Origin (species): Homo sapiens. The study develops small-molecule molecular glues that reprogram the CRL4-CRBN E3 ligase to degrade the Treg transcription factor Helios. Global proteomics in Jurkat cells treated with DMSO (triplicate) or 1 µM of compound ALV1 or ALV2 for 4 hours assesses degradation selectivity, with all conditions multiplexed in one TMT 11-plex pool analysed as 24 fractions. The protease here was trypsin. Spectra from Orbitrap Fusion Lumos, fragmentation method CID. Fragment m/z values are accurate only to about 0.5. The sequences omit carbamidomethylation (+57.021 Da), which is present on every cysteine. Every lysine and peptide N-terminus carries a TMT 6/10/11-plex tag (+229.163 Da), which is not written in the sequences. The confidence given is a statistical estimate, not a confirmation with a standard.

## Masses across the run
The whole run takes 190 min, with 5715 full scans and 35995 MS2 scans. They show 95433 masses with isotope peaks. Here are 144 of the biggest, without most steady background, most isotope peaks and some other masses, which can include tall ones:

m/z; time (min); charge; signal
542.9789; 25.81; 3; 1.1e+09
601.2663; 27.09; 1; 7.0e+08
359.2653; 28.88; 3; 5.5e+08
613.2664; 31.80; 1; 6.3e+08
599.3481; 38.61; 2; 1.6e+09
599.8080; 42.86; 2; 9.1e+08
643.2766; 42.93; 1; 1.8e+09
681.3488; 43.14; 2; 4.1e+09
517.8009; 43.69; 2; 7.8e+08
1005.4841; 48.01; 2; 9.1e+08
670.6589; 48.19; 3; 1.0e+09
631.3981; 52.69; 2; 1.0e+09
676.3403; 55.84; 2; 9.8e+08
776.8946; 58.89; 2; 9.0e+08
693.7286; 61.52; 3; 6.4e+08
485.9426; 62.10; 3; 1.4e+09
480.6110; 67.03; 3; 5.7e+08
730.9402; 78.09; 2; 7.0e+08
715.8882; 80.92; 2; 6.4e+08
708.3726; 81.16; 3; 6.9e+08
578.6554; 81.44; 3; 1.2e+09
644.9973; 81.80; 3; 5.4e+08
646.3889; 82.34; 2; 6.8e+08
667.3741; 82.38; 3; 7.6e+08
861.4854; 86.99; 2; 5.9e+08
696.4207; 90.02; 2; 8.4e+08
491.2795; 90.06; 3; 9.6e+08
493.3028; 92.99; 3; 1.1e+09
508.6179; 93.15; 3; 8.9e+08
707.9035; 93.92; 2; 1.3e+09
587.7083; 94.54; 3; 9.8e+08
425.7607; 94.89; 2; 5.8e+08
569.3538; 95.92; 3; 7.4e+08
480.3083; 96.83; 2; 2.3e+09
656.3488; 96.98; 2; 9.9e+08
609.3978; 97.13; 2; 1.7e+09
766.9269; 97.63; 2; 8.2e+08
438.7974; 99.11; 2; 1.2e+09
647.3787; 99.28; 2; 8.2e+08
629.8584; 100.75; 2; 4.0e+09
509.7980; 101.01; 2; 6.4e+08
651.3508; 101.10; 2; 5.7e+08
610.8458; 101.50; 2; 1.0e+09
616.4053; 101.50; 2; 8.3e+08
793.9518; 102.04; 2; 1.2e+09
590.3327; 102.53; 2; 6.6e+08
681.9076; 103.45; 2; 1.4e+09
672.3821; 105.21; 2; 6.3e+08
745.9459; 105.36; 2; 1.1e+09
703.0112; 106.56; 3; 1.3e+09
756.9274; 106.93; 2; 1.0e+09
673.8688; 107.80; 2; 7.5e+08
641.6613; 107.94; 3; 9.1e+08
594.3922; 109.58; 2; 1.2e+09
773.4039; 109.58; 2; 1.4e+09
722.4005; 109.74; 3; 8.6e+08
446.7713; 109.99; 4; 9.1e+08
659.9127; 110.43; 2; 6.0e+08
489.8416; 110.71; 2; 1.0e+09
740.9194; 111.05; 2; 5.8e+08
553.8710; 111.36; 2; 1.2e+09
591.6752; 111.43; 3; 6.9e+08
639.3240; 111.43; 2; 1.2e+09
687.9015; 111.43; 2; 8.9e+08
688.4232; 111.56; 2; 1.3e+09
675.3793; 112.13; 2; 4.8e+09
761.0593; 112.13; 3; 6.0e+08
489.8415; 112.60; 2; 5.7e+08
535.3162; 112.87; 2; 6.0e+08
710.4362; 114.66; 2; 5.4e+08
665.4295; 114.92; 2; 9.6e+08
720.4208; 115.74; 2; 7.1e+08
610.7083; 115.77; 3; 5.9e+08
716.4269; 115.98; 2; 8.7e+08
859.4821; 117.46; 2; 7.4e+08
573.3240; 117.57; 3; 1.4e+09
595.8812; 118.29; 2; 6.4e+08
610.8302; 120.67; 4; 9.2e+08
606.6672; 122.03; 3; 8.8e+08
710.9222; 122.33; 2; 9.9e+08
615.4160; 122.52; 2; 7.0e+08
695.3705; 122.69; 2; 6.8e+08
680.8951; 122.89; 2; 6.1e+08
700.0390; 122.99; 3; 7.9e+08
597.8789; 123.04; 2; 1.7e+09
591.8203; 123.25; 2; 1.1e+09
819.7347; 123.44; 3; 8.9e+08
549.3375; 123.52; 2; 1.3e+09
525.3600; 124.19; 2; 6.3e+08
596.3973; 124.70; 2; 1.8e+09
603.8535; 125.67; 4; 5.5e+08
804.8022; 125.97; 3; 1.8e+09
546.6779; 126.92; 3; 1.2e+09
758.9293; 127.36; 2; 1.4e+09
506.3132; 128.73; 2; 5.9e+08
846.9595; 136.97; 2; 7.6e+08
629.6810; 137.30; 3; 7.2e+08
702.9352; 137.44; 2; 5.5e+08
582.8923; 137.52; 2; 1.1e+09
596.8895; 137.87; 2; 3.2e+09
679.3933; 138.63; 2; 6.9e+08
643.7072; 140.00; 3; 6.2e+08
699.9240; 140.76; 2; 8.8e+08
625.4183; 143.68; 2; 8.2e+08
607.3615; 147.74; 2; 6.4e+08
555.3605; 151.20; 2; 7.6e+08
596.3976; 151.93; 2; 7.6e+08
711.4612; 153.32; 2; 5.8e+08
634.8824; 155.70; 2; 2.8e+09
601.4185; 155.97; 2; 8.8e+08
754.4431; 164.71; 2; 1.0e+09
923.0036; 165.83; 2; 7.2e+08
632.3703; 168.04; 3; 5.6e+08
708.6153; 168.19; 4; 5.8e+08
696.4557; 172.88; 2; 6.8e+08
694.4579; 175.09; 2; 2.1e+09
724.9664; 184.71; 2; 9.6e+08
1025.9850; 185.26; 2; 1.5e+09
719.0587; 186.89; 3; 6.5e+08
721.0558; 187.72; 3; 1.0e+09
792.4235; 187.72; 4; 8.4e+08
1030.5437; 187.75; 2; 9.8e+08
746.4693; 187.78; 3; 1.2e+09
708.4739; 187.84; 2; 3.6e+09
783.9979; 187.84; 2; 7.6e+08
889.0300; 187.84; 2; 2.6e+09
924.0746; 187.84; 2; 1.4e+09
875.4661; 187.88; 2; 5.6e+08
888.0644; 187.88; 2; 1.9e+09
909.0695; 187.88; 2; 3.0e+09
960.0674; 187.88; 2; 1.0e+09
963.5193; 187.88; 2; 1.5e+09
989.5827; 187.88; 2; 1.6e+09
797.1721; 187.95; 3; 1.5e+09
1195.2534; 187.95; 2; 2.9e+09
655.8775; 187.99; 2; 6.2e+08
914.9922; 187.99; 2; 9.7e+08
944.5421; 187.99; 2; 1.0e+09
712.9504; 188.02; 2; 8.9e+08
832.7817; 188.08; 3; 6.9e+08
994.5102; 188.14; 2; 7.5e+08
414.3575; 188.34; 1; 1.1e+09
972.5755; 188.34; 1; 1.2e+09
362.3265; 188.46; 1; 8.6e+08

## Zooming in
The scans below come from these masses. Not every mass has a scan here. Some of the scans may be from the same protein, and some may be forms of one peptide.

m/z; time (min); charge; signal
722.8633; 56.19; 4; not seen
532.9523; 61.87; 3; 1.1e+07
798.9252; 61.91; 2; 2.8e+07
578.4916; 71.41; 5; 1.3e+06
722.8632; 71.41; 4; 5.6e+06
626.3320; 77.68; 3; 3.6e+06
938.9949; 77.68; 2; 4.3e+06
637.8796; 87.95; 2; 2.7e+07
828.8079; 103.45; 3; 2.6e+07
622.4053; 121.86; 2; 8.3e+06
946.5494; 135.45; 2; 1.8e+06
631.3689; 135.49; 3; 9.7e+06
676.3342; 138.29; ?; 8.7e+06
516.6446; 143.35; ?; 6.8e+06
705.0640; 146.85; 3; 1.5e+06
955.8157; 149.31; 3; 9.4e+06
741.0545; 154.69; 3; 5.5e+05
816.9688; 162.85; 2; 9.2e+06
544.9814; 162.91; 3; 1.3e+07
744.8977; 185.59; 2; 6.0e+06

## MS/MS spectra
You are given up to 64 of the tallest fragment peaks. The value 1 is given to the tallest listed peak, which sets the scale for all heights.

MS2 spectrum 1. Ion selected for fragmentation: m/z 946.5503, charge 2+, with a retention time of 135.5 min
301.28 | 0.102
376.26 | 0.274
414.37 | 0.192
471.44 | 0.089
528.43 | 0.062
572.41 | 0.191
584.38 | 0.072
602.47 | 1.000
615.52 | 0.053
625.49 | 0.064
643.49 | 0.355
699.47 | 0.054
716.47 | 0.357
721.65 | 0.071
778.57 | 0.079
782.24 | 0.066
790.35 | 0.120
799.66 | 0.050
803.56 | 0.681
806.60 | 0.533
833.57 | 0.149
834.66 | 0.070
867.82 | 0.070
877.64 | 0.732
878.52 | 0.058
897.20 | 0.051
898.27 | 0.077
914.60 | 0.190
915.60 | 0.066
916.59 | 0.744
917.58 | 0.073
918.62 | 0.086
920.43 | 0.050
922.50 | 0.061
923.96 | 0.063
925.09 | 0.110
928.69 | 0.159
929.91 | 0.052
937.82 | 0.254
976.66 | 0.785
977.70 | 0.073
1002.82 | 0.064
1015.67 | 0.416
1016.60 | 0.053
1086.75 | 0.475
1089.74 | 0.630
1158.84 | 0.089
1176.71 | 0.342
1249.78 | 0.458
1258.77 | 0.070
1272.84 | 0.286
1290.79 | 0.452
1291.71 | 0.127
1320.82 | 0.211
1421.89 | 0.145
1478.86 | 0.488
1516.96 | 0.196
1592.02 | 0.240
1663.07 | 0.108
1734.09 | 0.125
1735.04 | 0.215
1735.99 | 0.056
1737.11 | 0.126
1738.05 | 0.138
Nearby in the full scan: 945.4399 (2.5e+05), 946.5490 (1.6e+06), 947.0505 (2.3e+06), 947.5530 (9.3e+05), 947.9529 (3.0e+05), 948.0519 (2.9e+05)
Matches:
1) AIGTAYAVLSNPEK	99%
From: DnaJ homolog subfamily B member 12 (DNAJB12, Q9NXW2)
Peaks accounted for:
- b1, 301.28
- y1, 376.26
- b2, 414.37
- b3, 471.44
- b4, 572.41
- y3-H2O, 584.38
- y3, 602.47
- a5, 615.52
- b5-H2O, 625.49
- b5, 643.49
- y4-NH3, 699.47
- y4, 716.47
- a6, 778.57
- y5, 803.56
- b6, 806.60
- b7, 877.64
- b7 iso1, 878.52
- y6, 916.59
- y6 iso1, 917.58
- precursor-H2O 2+, 937.82
- b8, 976.66
- b8 iso1, 977.70
- y7, 1015.67
- y7 iso1, 1016.60
- y8, 1086.75
- b9, 1089.74
- b10-H2O, 1158.84
- b10, 1176.71
- y9, 1249.78
- b11-H2O, 1272.84
- b11, 1290.79
- b11 iso1, 1291.71
- y10, 1320.82
- y11, 1421.89
- y12, 1478.86
- b13, 1516.96
- y13, 1592.02

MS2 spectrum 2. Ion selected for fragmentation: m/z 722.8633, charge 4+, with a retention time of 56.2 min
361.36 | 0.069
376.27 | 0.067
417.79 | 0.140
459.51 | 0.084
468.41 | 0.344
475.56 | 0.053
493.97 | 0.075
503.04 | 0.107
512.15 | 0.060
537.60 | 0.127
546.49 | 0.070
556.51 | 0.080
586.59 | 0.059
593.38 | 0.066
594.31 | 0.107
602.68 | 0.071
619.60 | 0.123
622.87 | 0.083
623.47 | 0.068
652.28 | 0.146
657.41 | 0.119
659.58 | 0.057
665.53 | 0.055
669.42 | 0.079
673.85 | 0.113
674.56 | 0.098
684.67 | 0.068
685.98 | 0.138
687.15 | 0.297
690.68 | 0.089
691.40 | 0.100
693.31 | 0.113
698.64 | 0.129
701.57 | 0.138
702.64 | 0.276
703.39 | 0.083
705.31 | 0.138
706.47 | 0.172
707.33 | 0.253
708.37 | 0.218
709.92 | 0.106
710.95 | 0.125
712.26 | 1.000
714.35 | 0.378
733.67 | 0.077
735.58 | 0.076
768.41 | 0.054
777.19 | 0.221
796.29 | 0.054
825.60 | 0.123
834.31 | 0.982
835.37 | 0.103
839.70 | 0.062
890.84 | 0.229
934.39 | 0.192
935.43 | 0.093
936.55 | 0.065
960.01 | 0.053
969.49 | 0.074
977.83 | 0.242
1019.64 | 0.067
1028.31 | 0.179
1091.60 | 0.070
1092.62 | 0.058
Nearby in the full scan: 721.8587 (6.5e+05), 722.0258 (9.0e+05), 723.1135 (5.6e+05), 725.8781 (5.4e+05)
Matches:
1) SM[+15.9949]EQLTSSLNEGENTHMIHQK	99%
From: Elongation factor-like GTPase 1 (EFL1, Q7Z2Z2)
Peaks accounted for:
- y1, 376.27
- b6 2+, 468.41
- y12 3+, 556.51
- b3, 593.38
- y13 3+, 594.31
- y8 2+, 619.60
- y15 3+, 652.28
- y16 3+, 685.98
- a4, 693.31
- b4-H2O or y10-H2O 2+, 703.39
- y10 2+, 712.26
- y11 2+, 777.19
- b5 or y12 2+, 834.31
- y13 2+, 890.84
- y14 2+ or b15 2+, 934.39
- y15 2+, 977.83
- y16 2+, 1028.31
- b8-H2O, 1091.60
- b8-H2O iso1, 1092.62

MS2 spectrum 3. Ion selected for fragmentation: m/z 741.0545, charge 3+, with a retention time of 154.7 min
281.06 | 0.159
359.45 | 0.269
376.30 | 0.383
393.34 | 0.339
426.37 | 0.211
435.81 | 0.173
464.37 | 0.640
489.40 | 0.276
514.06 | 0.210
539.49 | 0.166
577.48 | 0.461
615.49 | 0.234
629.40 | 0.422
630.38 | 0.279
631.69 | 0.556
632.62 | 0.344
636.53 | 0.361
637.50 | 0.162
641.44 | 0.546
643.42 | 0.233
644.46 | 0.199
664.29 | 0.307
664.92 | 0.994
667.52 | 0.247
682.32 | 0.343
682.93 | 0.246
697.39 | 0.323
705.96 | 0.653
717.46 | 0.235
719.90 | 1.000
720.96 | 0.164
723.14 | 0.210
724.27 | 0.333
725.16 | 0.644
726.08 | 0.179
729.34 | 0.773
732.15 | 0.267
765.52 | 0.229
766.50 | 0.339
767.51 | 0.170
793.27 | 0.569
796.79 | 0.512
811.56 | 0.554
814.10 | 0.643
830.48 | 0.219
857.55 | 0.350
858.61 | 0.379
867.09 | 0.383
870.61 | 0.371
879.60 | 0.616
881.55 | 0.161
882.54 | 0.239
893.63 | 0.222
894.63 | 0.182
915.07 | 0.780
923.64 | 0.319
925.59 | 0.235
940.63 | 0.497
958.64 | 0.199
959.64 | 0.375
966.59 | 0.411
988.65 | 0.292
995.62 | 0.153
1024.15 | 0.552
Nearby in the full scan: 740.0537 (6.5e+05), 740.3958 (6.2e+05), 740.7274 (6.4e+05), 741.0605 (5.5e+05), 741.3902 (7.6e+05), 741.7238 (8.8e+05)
Matches:
1) PVLQEENNQESFIAFAR	99%
From: Elongation factor-like GTPase 1 (EFL1, Q7Z2Z2)
Peaks accounted for:
- y3, 393.34
- b2, 426.37
- y4, 464.37
- b3, 539.49
- y5, 577.48
- b9 2+, 641.44
- b4, 667.52
- b10 2+, 705.96
- y7, 811.56
- b13 2+, 879.60
- b14 2+, 915.07
- b6, 925.59
- y8, 940.63
- b15 2+, 988.65
- b16 2+, 1024.15

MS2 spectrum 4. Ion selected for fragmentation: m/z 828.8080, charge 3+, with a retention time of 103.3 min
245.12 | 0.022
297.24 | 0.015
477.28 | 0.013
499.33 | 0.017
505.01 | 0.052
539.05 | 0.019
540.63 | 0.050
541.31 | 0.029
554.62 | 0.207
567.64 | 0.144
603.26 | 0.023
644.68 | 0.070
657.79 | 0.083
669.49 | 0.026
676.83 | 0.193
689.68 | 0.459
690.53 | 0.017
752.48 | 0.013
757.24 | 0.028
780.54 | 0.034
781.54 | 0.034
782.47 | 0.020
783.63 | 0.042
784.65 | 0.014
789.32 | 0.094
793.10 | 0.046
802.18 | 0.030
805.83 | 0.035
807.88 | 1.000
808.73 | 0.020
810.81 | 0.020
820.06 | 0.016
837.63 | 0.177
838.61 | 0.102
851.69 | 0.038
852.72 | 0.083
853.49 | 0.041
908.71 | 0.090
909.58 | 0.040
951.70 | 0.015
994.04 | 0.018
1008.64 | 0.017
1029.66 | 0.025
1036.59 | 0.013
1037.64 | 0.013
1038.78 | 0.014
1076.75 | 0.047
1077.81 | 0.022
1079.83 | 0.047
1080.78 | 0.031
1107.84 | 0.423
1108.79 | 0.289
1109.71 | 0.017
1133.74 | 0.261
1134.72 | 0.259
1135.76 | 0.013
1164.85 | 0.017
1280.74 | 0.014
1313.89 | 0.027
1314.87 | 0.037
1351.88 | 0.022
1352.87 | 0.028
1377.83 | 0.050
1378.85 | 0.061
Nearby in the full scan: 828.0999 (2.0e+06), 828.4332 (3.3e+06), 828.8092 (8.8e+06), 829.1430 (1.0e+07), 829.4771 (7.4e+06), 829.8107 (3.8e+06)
Matches:
1) AAGR[+28.0313]GIPAGVPM[+15.9949]PQAPAGLAGPVR	35%
From: Small nuclear ribonucleoprotein-associated proteins B and B' (SNRPB, P14678), if the peptide is right
Peaks accounted for:
- b9 2+, 505.01
- b10 2+, 554.62
- y12 2+, 567.64
- y7, 669.49
- b12 2+, 676.83
- y14 2+, 689.68
- b6, 783.63
- b6 iso1, 784.65
- b14 2+, 789.32
- y9, 837.63
- y9 iso1, 838.61
- y18 2+, 851.69
- a7, 852.72
- y10 or b17 2+, 908.71
- b8, 951.70
- a10, 1079.83
- b10, 1107.84
- b10 iso1, 1108.79
- y12, 1133.74
- b12, 1351.88
- y14, 1377.83

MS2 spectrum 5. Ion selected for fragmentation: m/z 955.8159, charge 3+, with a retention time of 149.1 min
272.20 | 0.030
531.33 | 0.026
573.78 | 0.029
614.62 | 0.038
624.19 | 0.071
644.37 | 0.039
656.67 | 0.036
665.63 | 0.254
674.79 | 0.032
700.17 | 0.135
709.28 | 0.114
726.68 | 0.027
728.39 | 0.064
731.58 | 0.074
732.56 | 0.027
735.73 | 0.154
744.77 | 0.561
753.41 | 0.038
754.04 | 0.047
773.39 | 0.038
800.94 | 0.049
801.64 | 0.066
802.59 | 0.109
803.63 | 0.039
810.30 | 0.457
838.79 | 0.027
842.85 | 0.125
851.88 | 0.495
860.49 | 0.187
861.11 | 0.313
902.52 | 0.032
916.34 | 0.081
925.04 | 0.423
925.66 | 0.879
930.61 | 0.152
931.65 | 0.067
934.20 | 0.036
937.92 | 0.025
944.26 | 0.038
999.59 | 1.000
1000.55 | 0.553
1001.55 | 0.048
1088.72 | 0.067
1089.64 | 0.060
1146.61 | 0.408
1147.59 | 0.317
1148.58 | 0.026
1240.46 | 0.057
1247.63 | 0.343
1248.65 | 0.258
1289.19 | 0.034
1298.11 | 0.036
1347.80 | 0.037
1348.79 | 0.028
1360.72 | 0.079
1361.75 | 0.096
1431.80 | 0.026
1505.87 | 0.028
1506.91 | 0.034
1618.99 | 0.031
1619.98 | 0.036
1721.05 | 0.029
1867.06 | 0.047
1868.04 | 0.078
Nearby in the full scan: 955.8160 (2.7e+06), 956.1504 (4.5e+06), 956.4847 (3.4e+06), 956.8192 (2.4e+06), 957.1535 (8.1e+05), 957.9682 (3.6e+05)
Matches:
1) EENTLNSQTNATSGMNPDGVLSK	30%
From: Isoform 3 of Disks large-associated protein 5 (DLGAP5, Q15398-3) (or a close relative), if the peptide is right
Peaks accounted for:
- y12-H2O 2+ or y12-NH3 2+, 709.28
- y13 2+, 753.41
- b13 2+ or y14 2+, 810.30
- y15 2+, 861.11
- a6, 902.52
- y16-H2O 2+ or y16-NH3 2+, 916.34
- y16 2+, 925.04
- b6, 930.61
- b6 iso1, 931.65
- b7-H2O, 999.59
- b7-H2O iso1, 1000.55
- b10, 1360.72
- b11, 1431.80
- y13, 1505.87
- y15, 1721.05

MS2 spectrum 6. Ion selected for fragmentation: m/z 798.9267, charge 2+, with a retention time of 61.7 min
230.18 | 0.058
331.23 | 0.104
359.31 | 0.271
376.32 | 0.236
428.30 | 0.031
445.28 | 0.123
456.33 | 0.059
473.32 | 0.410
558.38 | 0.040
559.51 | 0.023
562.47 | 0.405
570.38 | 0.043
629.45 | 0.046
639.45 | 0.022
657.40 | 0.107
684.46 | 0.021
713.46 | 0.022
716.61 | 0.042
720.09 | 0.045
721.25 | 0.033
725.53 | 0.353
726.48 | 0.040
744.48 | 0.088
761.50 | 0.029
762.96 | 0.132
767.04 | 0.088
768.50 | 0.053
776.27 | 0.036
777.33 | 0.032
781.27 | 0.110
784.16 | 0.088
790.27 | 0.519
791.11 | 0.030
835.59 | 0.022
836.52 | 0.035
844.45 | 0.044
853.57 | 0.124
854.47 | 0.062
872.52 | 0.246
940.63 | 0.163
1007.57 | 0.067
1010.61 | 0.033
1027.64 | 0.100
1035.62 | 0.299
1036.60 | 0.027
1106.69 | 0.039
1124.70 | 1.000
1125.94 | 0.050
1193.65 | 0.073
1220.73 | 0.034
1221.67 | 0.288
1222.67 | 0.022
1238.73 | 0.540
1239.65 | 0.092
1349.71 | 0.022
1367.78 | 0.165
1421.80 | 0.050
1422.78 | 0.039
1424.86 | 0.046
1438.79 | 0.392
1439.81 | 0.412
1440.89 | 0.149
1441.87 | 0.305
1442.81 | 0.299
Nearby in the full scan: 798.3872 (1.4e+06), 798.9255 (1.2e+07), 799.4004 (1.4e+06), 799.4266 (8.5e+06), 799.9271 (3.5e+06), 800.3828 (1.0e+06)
Matches:
1) ENPSSQYWK	99%
From: Geminin (GMNN, O75496)
Peaks accounted for:
- a1, 331.23
- b1, 359.31
- y1, 376.32
- a2, 445.28
- b2-NH3, 456.33
- b2, 473.32
- y2, 562.47
- b3, 570.38
- a4, 629.45
- b4-H2O, 639.45
- b4, 657.40
- y3, 725.53
- b5, 744.48
- precursor-H2O 2+, 790.27
- y4-H2O, 835.59
- y4-NH3, 836.52
- a6, 844.45
- y4, 853.57
- b6, 872.52
- y5, 940.63
- a7, 1007.57
- y6-NH3, 1010.61
- y6, 1027.64
- b7, 1035.62
- b7 iso1, 1036.60
- y7-H2O, 1106.69
- y7, 1124.70
- a8, 1193.65
- y8-H2O, 1220.73
- b8, 1221.67
- b8 iso1, 1222.67
- y8, 1238.73
- y8 iso1, 1239.65

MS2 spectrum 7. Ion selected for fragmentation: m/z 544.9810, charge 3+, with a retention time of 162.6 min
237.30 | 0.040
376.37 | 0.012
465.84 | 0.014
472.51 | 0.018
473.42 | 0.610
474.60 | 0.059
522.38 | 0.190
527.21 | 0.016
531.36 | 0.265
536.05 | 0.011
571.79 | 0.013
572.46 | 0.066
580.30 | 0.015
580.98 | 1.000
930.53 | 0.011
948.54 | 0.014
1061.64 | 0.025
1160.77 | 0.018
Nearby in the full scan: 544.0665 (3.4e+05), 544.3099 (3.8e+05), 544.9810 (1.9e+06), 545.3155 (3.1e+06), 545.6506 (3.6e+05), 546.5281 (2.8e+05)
Matches:
1) EDMLETLVPK	99%
From: G-patch domain and KOW motifs-containing protein (GPKOW, Q92917)
Peaks accounted for:
- y2 2+, 237.30
- y1, 376.37
- y2, 473.42
- y2 iso1, 474.60
- b7-H2O 2+, 522.38
- b7 2+, 531.36
- y3, 572.46
- b6, 948.54
- b7, 1061.64
- b8, 1160.77

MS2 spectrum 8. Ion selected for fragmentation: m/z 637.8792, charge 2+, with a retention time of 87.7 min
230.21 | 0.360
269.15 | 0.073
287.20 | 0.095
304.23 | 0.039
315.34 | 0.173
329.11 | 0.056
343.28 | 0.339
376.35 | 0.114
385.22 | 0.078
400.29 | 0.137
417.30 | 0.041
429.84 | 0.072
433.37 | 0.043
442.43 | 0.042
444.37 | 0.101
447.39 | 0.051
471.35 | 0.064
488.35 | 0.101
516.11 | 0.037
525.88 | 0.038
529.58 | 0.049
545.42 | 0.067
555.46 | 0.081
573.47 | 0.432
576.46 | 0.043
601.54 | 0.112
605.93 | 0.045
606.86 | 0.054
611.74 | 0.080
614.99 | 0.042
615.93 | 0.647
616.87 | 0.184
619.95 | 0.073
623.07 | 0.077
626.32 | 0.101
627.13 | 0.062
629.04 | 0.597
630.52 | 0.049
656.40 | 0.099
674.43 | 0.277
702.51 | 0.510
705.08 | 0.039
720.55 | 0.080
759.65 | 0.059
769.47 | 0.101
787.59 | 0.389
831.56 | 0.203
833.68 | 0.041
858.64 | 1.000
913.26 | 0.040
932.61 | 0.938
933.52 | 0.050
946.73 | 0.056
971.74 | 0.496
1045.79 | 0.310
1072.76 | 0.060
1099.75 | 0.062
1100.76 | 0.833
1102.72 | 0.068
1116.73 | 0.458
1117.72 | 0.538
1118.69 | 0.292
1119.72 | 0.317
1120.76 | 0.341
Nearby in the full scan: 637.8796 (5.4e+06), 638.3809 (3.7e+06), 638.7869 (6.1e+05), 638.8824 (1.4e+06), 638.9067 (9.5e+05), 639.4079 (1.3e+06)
Matches:
1) LTQ[+0.9840]TLAIER	99%
From: Septin-1 (SEPTIN1, Q8WYJ6)
Peaks accounted for:
- y2-NH3, 287.20
- y2, 304.23
- a1, 315.34
- b1, 343.28
- y3-NH3, 400.29
- y3, 417.30
- b2, 444.37
- y4-NH3, 471.35
- y4, 488.35
- a3, 545.42
- b3-H2O, 555.46
- b3, 573.47
- y5, 601.54
- precursor-H2O 2+, 629.04
- b4-H2O, 656.40
- b4, 674.43
- y6, 702.51
- a5, 759.65
- b5-H2O, 769.47
- b5, 787.59
- y7, 831.56
- b6, 858.64
- y8, 932.61
- y8 iso1, 933.52
- b7, 971.74
- a8, 1072.76
- b8, 1100.76

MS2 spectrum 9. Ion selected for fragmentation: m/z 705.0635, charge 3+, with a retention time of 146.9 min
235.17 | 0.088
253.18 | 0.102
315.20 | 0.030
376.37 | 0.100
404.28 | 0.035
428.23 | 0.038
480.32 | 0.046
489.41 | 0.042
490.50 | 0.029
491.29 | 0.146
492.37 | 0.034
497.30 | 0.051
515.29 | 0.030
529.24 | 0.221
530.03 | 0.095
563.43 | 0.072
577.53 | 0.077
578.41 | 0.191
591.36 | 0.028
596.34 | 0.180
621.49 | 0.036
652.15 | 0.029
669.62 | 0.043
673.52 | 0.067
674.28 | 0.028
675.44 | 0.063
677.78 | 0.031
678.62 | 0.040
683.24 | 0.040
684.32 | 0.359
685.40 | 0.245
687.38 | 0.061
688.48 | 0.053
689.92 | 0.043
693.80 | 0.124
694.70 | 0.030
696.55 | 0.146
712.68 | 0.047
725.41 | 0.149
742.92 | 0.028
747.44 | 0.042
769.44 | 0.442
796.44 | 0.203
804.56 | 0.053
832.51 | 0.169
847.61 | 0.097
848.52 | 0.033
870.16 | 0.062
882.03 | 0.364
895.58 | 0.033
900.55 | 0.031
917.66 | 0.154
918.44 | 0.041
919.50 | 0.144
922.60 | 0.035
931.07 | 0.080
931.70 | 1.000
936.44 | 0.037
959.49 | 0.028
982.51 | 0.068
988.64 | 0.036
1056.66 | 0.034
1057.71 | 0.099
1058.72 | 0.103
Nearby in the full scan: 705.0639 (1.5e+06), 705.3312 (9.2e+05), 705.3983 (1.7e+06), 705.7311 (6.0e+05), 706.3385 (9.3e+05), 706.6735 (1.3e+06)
Matches:
1) RVPLGFSAPPDGLPQVPH	65%
From: Elongation factor-like GTPase 1 (EFL1, Q7Z2Z2), if the peptide is right
Peaks accounted for:
- y2-H2O, 235.17
- y2, 253.18
- y10 2+ or b8 2+, 529.24
- b11 2+, 684.32
- b12 2+, 712.68
- y7, 747.44
- b16 2+, 931.07
- y9, 959.49
- y10, 1056.66
- b8, 1057.71

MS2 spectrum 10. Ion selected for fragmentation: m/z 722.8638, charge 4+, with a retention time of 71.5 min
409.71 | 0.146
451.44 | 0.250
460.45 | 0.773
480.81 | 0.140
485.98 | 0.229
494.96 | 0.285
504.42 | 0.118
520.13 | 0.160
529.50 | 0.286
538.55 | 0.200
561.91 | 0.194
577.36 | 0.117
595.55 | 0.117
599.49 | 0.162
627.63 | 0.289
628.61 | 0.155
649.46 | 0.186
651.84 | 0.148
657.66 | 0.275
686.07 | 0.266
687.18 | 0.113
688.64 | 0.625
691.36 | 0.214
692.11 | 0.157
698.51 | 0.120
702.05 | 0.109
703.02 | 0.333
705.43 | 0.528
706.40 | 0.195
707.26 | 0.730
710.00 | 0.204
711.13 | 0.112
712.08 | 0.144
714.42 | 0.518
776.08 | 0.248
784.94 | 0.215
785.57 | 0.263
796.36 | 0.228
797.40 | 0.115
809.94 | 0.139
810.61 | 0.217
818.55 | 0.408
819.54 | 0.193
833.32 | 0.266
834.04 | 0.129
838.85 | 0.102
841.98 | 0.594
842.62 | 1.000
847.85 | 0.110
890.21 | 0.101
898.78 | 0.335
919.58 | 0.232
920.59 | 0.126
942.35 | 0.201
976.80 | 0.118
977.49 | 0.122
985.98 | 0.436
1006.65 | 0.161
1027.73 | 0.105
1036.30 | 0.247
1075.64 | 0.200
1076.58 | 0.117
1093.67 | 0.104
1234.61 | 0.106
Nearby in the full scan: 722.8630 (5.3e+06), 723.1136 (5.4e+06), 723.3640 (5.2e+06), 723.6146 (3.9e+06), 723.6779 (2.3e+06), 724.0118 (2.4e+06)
Matches:
1) SMEQLTSSLNEGENTHM[+15.9949]IHQK	99%
From: Elongation factor-like GTPase 1 (EFL1, Q7Z2Z2)
Peaks accounted for:
- b6 2+, 460.45
- y2, 504.42
- b3, 577.36
- y8 2+, 627.63
- y9 2+, 692.11
- b4, 705.43
- b4 iso1, 706.40
- y11 2+, 784.94
- b5 or b13 2+, 818.55
- y12 2+, 841.98
- y13 2+, 898.78
- b6, 919.58
- b6 iso1, 920.59
- y14 2+, 942.35
- y15 2+, 985.98
- b7, 1006.65
- y16 2+, 1036.30
- b8-H2O, 1075.64
- b8-H2O iso1, 1076.58
- b8, 1093.67

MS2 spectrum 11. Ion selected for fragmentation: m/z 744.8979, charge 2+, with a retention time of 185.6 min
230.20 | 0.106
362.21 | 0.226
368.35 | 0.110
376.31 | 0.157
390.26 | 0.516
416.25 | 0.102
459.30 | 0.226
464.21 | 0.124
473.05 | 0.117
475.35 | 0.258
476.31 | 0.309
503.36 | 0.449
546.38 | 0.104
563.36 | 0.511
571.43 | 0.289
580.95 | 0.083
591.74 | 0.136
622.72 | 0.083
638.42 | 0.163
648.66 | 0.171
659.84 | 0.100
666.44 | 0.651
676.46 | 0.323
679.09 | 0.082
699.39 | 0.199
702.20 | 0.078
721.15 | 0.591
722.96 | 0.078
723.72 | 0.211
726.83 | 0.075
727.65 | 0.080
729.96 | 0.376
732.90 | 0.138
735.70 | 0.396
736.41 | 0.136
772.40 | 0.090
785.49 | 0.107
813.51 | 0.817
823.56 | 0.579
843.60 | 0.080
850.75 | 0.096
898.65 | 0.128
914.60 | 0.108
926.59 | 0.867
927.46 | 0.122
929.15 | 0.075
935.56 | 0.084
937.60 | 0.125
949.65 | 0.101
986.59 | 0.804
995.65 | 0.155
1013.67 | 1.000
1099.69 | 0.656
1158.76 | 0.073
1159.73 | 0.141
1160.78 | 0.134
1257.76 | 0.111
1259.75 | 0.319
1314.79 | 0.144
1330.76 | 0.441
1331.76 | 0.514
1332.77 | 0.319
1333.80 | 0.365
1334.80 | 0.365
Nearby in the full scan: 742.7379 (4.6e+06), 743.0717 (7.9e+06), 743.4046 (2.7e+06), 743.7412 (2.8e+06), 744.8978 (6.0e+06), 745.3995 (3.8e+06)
Matches:
1) CLYFISPFGR	99%
From: Septin-1 (SEPTIN1, Q8WYJ6)
Peaks accounted for:
- a1 or y3-NH3, 362.21
- b1, 390.26
- y4-NH3, 459.30
- a2, 475.35
- y4, 476.31
- b2, 503.36
- y5-NH3, 546.38
- y5, 563.36
- a3, 638.42
- b3, 666.44
- y6, 676.46
- precursor-H2O 2+, 735.70
- a4, 785.49
- b4, 813.51
- y7, 823.56
- b5, 926.59
- b5 iso1, 927.46
- y8, 986.59
- b6-H2O, 995.65
- b6, 1013.67
- y9, 1099.69
- b8, 1257.76
- b9, 1314.79

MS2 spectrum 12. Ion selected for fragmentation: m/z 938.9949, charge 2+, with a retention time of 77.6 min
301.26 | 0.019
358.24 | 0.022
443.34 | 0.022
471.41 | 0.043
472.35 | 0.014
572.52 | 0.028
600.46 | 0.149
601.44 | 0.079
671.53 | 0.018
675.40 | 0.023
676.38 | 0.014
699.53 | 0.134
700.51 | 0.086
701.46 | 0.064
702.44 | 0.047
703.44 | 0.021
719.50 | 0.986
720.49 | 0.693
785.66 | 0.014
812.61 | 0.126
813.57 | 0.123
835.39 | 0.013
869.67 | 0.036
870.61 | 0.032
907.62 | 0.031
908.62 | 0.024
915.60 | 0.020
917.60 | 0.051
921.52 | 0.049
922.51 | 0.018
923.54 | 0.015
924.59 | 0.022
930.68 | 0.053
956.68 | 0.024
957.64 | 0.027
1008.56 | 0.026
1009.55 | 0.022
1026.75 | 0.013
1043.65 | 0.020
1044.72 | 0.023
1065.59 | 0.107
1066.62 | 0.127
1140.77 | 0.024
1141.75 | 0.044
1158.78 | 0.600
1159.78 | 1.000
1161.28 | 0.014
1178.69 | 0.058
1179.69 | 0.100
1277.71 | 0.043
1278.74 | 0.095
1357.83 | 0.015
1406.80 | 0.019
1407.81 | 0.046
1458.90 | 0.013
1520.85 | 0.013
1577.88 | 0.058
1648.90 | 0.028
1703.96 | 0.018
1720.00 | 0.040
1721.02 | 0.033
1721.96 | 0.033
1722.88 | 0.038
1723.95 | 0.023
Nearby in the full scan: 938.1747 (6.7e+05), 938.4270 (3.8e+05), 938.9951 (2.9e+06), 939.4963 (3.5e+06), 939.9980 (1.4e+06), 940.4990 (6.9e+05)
Matches:
1) AGLEVLGSSDPTTSASR	99%
From: Isoform 3 of Disks large-associated protein 5 (DLGAP5, Q15398-3)
Peaks accounted for:
- b1, 301.26
- b2, 358.24
- a3, 443.34
- b3, 471.41
- b3 iso1, 472.35
- a4, 572.52
- b4, 600.46
- b5, 699.53
- y7, 719.50
- b6, 812.61
- b7, 869.67
- y9, 921.52
- y9 iso1, 922.51
- b8, 956.68
- y10, 1008.56
- b9, 1043.65
- y11, 1065.59
- b10-H2O, 1140.77
- b10, 1158.78
- y12, 1178.69
- y13, 1277.71

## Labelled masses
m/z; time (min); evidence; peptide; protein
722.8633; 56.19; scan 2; SM[+15.9949]EQLTSSLNEGENTHMIHQK; EFL1
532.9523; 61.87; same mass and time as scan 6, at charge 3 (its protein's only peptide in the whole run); ENPSSQYWK; GMNN (rests on one peptide)
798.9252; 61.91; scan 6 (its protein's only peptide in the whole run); ENPSSQYWK; GMNN (rests on one peptide)
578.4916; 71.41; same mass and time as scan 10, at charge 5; SMEQLTSSLNEGENTHM[+15.9949]IHQK; EFL1
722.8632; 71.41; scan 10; SMEQLTSSLNEGENTHM[+15.9949]IHQK; EFL1
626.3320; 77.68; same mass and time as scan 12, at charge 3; AGLEVLGSSDPTTSASR; DLGAP5
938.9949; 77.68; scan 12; AGLEVLGSSDPTTSASR; DLGAP5
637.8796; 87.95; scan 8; LTQ[+0.9840]TLAIER; SEPTIN1
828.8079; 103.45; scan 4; AAGR[+28.0313]GIPAGVPM[+15.9949]PQAPAGLAGPVR (only a guess); SNRPB, if the peptide is right
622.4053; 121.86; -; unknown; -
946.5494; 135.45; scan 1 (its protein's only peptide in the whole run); AIGTAYAVLSNPEK; DNAJB12 (rests on one peptide)
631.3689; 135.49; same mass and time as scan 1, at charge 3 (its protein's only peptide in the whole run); AIGTAYAVLSNPEK; DNAJB12 (rests on one peptide)
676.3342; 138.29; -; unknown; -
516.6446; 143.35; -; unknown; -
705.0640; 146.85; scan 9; RVPLGFSAPPDGLPQVPH (uncertain); EFL1, if the peptide is right
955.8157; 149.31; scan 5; EENTLNSQTNATSGMNPDGVLSK (only a guess); DLGAP5 (or a close relative), if the peptide is right
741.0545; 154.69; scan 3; PVLQEENNQESFIAFAR; EFL1
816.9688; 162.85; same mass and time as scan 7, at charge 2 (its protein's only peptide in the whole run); EDMLETLVPK; GPKOW (rests on one peptide)
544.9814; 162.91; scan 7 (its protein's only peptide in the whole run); EDMLETLVPK; GPKOW (rests on one peptide)
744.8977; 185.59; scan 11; CLYFISPFGR; SEPTIN1

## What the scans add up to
- Scans 2, 3 and 10: 2 peptides of Elongation factor-like GTPase 1 (EFL1, Q7Z2Z2). These scans cover residues 494-510 and 775-795 of its 1120 residues. Scan 9 may belong here too.
- Scans 8 and 11: 2 peptides of Septin-1 (SEPTIN1, Q8WYJ6). These scans cover residues 68-76 and 142-151 of its 372 residues.